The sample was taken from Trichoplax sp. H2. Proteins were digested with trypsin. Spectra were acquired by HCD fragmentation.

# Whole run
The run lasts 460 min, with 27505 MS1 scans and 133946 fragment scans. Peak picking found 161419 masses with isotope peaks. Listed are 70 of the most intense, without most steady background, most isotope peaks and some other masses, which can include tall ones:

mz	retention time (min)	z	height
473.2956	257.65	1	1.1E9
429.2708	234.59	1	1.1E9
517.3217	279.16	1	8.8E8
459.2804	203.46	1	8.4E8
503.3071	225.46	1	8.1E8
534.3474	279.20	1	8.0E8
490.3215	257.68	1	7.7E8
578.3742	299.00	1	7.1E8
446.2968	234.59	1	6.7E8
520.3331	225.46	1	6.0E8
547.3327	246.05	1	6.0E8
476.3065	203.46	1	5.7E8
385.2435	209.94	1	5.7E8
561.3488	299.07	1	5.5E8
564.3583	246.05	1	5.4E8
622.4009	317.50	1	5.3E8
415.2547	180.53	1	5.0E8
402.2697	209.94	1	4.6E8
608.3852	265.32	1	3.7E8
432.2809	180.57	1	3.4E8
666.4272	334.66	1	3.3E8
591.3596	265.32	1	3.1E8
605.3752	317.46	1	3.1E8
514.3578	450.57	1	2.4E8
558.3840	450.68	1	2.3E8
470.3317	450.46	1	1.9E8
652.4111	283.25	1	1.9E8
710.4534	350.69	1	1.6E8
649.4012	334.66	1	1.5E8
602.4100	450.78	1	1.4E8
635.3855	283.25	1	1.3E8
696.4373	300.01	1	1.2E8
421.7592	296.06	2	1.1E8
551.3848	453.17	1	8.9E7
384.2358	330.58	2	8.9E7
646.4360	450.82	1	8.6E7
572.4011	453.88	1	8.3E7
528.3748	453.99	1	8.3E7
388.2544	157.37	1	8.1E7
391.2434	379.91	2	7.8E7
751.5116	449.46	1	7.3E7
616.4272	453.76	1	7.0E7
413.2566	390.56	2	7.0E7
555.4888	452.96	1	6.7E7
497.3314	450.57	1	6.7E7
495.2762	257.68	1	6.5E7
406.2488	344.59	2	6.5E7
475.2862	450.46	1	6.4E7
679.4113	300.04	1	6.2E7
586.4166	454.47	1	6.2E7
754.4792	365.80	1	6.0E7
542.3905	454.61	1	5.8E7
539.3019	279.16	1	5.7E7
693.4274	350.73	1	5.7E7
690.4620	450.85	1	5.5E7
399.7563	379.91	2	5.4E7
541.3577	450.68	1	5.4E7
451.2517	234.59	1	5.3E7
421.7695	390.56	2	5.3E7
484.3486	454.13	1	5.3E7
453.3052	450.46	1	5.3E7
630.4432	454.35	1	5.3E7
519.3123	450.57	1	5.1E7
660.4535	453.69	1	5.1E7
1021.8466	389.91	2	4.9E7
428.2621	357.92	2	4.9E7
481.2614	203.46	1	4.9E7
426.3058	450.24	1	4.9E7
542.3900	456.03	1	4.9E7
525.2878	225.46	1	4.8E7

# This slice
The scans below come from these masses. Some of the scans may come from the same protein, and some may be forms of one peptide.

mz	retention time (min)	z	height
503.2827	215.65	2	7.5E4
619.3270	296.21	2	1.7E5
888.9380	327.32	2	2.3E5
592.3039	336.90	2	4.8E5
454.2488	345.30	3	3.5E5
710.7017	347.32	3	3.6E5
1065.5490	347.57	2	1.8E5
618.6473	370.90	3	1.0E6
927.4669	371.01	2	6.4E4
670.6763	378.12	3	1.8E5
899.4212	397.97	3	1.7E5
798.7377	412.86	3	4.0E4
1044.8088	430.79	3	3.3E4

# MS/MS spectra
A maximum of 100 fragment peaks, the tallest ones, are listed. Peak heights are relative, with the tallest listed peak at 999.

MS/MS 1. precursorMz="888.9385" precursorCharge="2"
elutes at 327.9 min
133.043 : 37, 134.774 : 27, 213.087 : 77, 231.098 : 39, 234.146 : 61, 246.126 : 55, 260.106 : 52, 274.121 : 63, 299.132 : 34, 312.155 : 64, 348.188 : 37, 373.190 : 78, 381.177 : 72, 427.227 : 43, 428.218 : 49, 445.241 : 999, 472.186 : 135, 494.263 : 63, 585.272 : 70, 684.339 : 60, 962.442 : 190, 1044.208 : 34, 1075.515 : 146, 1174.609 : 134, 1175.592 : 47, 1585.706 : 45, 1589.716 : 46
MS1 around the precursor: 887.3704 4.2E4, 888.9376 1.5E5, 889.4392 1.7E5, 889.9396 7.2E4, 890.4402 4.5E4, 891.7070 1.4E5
Interpretation: ETVC(cam)IVLSDDSIPNSK
Estimated probability: 90%
Alternative assignments: none
Peak assignments:
  133.043 C(cam) immonium
  213.087 b2-18
  231.098 b2
  234.146 y2
  246.126 C(cam)I-28 internal
  260.106 VC(cam) internal
  274.121 C(cam)I internal
  312.155 b3-18
  348.188 y3
  373.190 VC(cam)I internal
  427.227 y4-18
  428.218 y4-17
  445.241 y4
  472.186 b4-18
  585.272 b5-18
  684.339 b6-18
  962.442 y9
  1075.515 y10
  1174.609 y11

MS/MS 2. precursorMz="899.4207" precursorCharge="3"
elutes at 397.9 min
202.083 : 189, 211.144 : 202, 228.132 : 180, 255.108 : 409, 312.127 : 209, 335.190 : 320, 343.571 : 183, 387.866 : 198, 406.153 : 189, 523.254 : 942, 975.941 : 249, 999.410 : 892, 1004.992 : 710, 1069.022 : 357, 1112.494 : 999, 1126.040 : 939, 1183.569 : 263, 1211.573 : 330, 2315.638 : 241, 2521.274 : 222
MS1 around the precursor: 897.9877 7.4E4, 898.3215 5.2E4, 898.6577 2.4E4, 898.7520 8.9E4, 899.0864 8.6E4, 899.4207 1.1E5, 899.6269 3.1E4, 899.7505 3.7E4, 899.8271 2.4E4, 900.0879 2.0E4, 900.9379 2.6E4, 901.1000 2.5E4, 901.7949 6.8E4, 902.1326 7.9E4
Interpretation: GGSAGDGGGAADRVIN(deam)QVLTEMDGMSTK with an M+1 precursor
Estimated probability: 75%
Alternative assignments: GGSAGDGGGAADRVINQ(deam)VLTEMDGMSTK with an M+1 precursor (prob. 15%)
Peak assignments for the leading candidate:
  202.083 b3
  255.108 b4-18
  312.127 b5-18
  335.190 y3
  523.254 y5
  999.410 y9
  1004.992 y18^2+
  1069.022 y20^2+
  1112.494 y10
  1126.040 y22^2+
  1183.569 y23^2+
  1211.573 y11

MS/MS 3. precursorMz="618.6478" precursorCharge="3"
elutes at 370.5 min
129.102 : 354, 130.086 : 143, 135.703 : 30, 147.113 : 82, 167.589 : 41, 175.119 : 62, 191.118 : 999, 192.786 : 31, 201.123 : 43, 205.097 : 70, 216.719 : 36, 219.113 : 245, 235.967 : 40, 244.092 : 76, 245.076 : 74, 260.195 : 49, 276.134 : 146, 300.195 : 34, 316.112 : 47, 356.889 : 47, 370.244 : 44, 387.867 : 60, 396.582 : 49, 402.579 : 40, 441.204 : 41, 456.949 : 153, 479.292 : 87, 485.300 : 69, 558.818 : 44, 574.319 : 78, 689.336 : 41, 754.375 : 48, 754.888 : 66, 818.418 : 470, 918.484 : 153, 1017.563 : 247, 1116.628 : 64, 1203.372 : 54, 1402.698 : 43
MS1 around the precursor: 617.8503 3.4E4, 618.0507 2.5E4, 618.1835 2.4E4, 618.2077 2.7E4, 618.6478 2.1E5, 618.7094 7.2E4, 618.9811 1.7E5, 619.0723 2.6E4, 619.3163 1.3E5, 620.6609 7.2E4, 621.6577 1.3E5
Interpretation: AFGADEFVVTKDADQLK
Estimated probability: 99%
Alternative assignments: none
Peak assignments:
  129.102 y1-18
  130.086 y1-17
  147.113 y1
  191.118 a2
  201.123 VT internal
  205.097 FG internal
  219.113 b2
  244.092 DQ internal
  245.076 DE internal
  260.195 y2
  276.134 b3
  316.112 ADE internal
  370.244 y3-18
  558.818 y10^2+
  574.319 y5
  689.336 y6
  754.375 y13^2+
  818.418 y15^2+
  918.484 y8
  1017.563 y9
  1116.628 y10

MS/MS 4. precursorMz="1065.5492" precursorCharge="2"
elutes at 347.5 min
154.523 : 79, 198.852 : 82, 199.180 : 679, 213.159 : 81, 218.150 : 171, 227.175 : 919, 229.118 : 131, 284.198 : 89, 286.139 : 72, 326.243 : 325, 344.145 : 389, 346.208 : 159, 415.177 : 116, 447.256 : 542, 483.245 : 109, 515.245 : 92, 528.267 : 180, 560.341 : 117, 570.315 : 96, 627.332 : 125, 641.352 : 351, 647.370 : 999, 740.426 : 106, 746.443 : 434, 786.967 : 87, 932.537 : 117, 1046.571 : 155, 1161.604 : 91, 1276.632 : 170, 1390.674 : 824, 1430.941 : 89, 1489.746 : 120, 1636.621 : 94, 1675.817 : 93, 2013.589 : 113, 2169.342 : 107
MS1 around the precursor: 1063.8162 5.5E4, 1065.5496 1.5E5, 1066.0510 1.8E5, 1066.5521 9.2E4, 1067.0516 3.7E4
Interpretation: LIVEDAVNDDNSVVSLTQAK
Estimated probability: 99%
Alternative assignments: none
Peak assignments:
  199.180 a2
  213.159 IV internal
  218.150 y2
  227.175 b2
  229.118 VE internal
  286.139 DAV internal
  326.243 b3
  344.145 VED internal
  346.208 y3
  447.256 y4
  560.341 y5
  570.315 b5
  641.352 b6
  647.370 y6
  740.426 b7
  746.443 y7
  932.537 y9
  1046.571 y10
  1161.604 y11
  1276.632 y12
  1390.674 y13
  1489.746 y14
  1675.817 y16

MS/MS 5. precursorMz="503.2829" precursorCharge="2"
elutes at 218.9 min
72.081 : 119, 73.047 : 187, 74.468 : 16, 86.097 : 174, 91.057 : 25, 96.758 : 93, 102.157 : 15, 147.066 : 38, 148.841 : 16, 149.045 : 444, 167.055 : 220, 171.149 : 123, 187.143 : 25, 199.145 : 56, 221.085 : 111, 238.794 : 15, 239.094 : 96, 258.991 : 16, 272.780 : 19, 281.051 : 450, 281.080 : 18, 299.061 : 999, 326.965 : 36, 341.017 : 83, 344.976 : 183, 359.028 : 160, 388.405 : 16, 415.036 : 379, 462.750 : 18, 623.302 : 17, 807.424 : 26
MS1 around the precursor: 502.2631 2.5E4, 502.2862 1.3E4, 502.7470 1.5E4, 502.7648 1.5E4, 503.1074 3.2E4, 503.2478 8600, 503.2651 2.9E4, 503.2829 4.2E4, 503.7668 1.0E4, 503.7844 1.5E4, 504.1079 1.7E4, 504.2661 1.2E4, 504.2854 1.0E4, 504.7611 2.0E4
Interpretation: VVALSTSSNK
Estimated probability: 60%
Alternative assignments: none
Peak assignments:
  72.081 V immonium
  86.097 L/I immonium
  171.149 a2
  199.145 b2
  623.302 y6
  807.424 y8

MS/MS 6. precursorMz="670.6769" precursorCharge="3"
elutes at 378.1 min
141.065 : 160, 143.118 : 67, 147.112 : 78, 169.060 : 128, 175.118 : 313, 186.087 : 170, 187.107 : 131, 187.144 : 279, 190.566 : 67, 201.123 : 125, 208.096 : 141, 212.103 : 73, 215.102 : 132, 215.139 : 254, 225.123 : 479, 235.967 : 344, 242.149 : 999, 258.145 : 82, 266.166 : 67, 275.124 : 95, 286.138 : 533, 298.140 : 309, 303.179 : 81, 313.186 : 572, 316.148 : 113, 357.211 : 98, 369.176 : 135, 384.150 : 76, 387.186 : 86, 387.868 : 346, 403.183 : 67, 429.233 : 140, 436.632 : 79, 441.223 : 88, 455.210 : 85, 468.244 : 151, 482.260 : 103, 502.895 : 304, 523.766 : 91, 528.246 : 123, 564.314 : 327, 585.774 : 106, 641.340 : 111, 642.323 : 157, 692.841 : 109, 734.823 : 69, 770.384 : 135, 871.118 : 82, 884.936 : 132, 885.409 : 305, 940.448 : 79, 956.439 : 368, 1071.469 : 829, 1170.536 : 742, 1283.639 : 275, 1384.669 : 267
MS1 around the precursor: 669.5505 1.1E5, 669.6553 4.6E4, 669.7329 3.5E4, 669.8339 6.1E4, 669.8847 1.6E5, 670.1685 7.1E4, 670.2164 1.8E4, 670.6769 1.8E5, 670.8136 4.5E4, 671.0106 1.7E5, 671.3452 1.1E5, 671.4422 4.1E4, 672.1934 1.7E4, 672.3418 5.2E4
Interpretation: LQAVDVTIVDADELSHER
Estimated probability: 99%
Alternative assignments: none
Peak assignments:
  175.118 y1
  187.107 VD-28 internal
  187.144 TI-28 internal
  201.123 VT internal
  215.102 VD internal
  215.139 TI internal
  225.123 b2-17
  242.149 b2
  286.138 AVD internal
  298.140 DVT-18 internal
  313.186 b3
  316.148 DVT internal
  429.233 DVTI internal
  441.223 y3
  528.246 y4
  585.774 y10^2+
  641.340 y5
  642.323 y11^2+
  692.841 y12^2+
  770.384 y6
  884.936 y16^2+
  885.409 y7
  940.448 y17-17^2+
  956.439 y8
  1071.469 y9
  1170.536 y10
  1283.639 y11
  1384.669 y12

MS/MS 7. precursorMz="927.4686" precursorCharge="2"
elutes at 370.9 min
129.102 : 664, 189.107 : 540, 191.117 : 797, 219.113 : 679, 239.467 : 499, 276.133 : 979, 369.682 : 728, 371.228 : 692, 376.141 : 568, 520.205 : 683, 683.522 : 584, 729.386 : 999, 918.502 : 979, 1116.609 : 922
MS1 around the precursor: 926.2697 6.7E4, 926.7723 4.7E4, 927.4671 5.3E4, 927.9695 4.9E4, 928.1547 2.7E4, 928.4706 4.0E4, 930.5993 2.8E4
Same neutral mass as scan 3, at another charge and at about the same time. Recurring here: scan 3's b2, b3, y8 and y10.
Interpretation: AFGADEFVVTKDADQLK
Estimated probability: 90%
Alternative assignments: none
Peak assignments:
  129.102 y1-18
  191.117 a2
  219.113 b2
  276.133 b3
  371.228 y3-17
  918.502 y8
  1116.609 y10

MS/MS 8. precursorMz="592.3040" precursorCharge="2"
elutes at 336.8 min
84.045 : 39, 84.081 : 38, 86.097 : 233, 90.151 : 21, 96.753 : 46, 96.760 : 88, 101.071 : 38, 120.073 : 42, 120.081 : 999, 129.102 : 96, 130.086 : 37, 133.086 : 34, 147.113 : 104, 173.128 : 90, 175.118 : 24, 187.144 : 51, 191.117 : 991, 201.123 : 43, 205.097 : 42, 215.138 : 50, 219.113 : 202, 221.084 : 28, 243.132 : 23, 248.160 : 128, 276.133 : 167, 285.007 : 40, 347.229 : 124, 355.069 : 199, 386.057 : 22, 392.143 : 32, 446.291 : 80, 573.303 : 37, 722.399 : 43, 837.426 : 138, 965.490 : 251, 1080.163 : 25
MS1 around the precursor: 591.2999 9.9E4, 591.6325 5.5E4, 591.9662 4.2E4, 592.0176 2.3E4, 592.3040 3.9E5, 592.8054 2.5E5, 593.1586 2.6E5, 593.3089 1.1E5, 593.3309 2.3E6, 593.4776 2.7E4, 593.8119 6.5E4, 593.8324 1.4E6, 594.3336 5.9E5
Relative to scan 3, the neutral mass is about 670.33 Da lighter. The peaks in common include that scan's b2, b3 and y1. Shifted by that mass: scan 3's y8 to 248.160 (y2 here), y9 to 347.229 (y3 here), y10 to 446.291 (y4 here).
Interpretation: AFGADEFVVTK
Estimated probability: 99%
Alternative assignments: none
Peak assignments:
  84.045 E-18 immonium
  84.081 K-17 immonium
  120.081 F immonium
  129.102 y1-18
  130.086 y1-17
  147.113 y1
  173.128 VT-28 internal
  191.117 a2
  201.123 VT internal
  205.097 FG internal
  219.113 b2
  248.160 y2
  276.133 b3
  347.229 y3
  392.143 DEF internal
  446.291 y4
  722.399 y6
  837.426 y7
  965.490 y9

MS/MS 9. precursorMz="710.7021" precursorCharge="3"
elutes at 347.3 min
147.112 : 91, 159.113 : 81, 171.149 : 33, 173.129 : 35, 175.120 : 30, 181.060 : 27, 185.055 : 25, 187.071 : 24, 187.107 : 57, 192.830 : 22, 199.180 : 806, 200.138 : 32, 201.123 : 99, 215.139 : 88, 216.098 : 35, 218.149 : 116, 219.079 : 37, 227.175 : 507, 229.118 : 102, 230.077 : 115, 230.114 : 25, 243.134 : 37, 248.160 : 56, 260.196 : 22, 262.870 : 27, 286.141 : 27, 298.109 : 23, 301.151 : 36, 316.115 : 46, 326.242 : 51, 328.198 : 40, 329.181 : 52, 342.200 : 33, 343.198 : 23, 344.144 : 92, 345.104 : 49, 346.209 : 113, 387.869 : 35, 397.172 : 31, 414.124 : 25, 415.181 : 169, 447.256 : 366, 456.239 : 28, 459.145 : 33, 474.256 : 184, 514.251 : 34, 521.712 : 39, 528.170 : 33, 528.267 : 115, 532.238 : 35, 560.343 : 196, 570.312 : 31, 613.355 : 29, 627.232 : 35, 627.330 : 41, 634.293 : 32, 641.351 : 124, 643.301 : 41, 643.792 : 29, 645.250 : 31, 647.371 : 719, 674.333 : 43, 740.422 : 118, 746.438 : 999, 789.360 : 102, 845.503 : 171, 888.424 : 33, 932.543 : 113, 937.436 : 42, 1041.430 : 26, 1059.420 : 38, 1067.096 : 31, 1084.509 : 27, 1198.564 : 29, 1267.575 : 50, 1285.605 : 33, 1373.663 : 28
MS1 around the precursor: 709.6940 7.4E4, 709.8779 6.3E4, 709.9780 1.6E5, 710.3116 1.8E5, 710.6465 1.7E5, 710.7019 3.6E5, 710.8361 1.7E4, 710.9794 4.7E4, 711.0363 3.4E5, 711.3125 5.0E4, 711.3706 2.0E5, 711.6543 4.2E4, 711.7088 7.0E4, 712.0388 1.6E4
Same neutral mass as scan 4, at another charge and at about the same time. The peaks in common include that scan's b7, y2, y3, y4, y5, y6, y7 and y9.
Interpretation: LIVEDAVNDDNSVVSLTQAK
Estimated probability: 99%
Alternative assignments: none
Peak assignments:
  147.112 y1
  159.113 SV-28 internal
  187.071 DA internal
  187.107 SV internal
  199.180 a2
  200.138 y2-18
  201.123 y2-17
  215.139 LT internal
  218.149 y2
  227.175 b2
  229.118 VE internal
  230.077 ND internal
  230.114 TQ internal
  286.141 DAV internal
  301.151 NSV internal
  316.115 EDA internal
  326.242 b3
  328.198 y3-18
  329.181 y3-17
  342.200 IVE internal
  343.198 LTQ internal
  344.144 VED internal
  345.104 NDD internal
  346.209 y3
  415.181 VEDA internal
  447.256 y4
  459.145 NDDN internal
  560.343 y5
  570.312 b5
  613.355 a6
  641.351 b6
  647.371 y6
  740.422 b7
  746.438 y7
  845.503 y8
  932.543 y9
  1084.509 b10
  1198.564 b11
  1267.575 b12-18
  1285.605 b12
  1373.663 y13-17

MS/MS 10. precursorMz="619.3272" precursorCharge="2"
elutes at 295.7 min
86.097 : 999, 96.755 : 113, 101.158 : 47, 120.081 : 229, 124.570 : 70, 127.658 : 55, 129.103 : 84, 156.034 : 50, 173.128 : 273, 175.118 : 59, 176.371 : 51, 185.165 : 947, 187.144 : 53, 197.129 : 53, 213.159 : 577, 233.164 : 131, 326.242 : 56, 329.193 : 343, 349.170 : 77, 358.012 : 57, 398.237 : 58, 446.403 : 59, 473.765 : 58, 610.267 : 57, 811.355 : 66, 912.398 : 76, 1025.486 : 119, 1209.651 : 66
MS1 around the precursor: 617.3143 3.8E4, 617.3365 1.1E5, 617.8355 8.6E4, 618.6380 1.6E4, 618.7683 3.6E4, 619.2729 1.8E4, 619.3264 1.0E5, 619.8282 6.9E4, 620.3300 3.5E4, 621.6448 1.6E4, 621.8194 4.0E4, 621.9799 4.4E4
Interpretation: IVLTNSNFKSD
Estimated probability: 50%
Alternative assignments: none
Peak assignments:
  86.097 L/I immonium
  120.081 F immonium
  185.165 a2
  213.159 b2
  326.242 b3
  349.170 y3
  811.355 y7
  912.398 y8
  1025.486 y9

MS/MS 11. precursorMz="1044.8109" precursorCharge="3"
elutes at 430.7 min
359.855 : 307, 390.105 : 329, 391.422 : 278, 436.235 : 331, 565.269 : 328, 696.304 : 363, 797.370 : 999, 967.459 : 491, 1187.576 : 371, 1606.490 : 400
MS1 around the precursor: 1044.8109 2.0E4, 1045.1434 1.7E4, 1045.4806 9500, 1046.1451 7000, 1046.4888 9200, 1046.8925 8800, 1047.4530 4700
Interpretation: MDLIDLEDETIDAEVM(ox)DSLAVTMENFR with an M+1 precursor
Estimated probability: 55%
Alternative assignments: M(ox)DLIDLEDETIDAEVMDSLAVTMENFR with an M+1 precursor (prob. 5%)
Too few site-determining ions to place the modification firmly.
Peak assignments for the leading candidate:
  436.235 y3
  565.269 y4
  696.304 y5
  797.370 y6
  967.459 y8

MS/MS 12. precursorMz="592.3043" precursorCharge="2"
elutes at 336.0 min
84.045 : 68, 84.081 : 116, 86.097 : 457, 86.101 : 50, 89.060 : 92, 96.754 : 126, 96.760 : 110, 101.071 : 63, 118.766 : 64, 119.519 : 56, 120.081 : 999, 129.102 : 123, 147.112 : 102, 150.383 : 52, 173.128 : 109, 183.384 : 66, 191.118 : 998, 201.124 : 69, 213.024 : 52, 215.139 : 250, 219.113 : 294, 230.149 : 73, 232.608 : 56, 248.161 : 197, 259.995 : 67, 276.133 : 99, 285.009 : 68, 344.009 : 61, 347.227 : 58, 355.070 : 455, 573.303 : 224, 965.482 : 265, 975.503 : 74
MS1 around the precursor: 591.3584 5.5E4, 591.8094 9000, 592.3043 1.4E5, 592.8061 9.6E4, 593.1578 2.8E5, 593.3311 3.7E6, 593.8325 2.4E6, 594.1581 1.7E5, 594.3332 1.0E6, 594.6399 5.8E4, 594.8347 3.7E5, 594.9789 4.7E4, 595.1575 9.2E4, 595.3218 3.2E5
Same precursor as scan 8. The peaks in common include that scan's b2, b3, y1, y2, y3 and y9.
Interpretation: AFGADEFVVTK
Estimated probability: 99%
Alternative assignments: none
Peak assignments:
  84.045 E-18 immonium
  84.081 K-17 immonium
  120.081 F immonium
  129.102 y1-18
  147.112 y1
  173.128 VT-28 internal
  191.118 a2
  201.124 VT internal
  219.113 b2
  230.149 y2-18
  248.161 y2
  276.133 b3
  347.227 y3
  965.482 y9

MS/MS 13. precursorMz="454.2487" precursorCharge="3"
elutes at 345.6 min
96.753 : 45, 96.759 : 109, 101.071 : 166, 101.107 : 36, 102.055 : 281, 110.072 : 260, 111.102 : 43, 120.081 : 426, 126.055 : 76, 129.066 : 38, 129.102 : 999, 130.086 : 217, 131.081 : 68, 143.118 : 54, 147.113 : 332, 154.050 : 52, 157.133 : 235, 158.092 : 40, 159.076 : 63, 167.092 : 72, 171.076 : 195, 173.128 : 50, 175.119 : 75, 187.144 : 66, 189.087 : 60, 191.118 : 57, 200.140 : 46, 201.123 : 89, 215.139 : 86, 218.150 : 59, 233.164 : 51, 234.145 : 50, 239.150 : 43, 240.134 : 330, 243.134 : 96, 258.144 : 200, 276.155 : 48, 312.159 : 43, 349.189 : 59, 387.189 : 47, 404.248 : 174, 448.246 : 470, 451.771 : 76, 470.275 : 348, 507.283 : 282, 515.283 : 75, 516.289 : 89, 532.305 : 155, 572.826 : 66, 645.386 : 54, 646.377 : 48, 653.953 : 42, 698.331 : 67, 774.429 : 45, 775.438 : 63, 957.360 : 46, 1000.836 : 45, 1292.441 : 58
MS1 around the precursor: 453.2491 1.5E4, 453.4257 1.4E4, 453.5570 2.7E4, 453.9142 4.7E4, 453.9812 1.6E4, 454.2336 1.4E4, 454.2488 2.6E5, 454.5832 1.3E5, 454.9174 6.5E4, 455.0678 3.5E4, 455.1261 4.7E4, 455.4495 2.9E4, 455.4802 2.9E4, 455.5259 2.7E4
Interpretation: ESIEKEIQKEK
Estimated probability: 99%
Alternative assignments: none
Peak assignments:
  101.071 Q immonium
  101.107 K immonium
  102.055 a1
  129.102 y1-18
  130.086 y1-17
  147.113 y1
  189.087 a2
  258.144 y2-18
  276.155 y2
  312.159 b3-18
  404.248 y3
  448.246 p-18^3+
  451.771 y7^2+
  507.283 y8-18^2+
  515.283 y4-17
  516.289 y8^2+
  532.305 y4
  572.826 y9^2+
  645.386 y5
  698.331 b6-18
  774.429 y6

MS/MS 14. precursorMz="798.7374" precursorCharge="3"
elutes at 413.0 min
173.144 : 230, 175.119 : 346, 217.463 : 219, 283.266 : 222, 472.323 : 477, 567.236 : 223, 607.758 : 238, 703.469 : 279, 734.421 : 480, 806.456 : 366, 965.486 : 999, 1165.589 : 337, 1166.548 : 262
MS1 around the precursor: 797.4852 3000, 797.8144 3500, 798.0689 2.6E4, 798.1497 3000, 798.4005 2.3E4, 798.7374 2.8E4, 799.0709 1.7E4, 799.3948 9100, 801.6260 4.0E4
Interpretation: DGKPIEILDDMSLC(cam)AFDAIIR with an M+2 precursor
Estimated probability: 90%
Alternative assignments: none
Peak assignments:
  175.119 y1
  472.323 y4
  734.421 y6
  965.486 y8
  1165.589 y10

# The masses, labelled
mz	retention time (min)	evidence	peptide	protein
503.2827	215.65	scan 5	VVALSTSSNK (uncertain)	Enoyl reductase (ER) domain-containing protein (B3S894), if the peptide is right
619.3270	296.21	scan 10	IVLTNSNFKSD (uncertain)	Enoyl reductase (ER) domain-containing protein (B3S894), if the peptide is right
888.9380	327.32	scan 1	ETVC(cam)IVLSDDSIPNSK	vesicle-fusing ATPase (B3S3Z3)
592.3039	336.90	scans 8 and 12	AFGADEFVVTK	Enoyl reductase (ER) domain-containing protein (B3S894)
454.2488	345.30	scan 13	ESIEKEIQKEK	vesicle-fusing ATPase (B3S3Z3)
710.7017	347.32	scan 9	LIVEDAVNDDNSVVSLTQAK	vesicle-fusing ATPase (B3S3Z3)
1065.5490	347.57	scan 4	LIVEDAVNDDNSVVSLTQAK	vesicle-fusing ATPase (B3S3Z3)
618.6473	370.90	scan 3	AFGADEFVVTKDADQLK	Enoyl reductase (ER) domain-containing protein (B3S894)
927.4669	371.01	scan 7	AFGADEFVVTKDADQLK	Enoyl reductase (ER) domain-containing protein (B3S894)
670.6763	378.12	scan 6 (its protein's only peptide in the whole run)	LQAVDVTIVDADELSHER	CSD domain-containing protein (B3RN06) (rests on one peptide)
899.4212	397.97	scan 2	GGSAGDGGGAADRVIN(deam)QVLTEMDGMSTK with an M+1 precursor (uncertain)	vesicle-fusing ATPase (B3S3Z3)
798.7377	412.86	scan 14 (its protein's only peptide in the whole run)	DGKPIEILDDMSLC(cam)AFDAIIR with an M+2 precursor	Cytochrome P450 (B3S5F2) (rests on one peptide)
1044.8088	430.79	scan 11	MDLIDLEDETIDAEVM(ox)DSLAVTMENFR with an M+1 precursor (uncertain)	vesicle-fusing ATPase (B3S3Z3), if the peptide is right

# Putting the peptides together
- Scans 1, 2, 4, 9 and 13: 4 peptides of vesicle-fusing ATPase (TRIADDRAFT_58897, B3S3Z3, Trichoplax adhaerens). These scans cover residues 28-47, 68-83, 604-631 and 718-728 of its 872 residues. Scan 11 may belong here too.
- Scans 3, 7, 8 and 12: 2 peptides of Enoyl reductase (ER) domain-containing protein (TRIADDRAFT_60455, B3S894, Trichoplax adhaerens). These scans cover residues 203-219 of its 337 residues. Scans 5 and 10 may belong here too.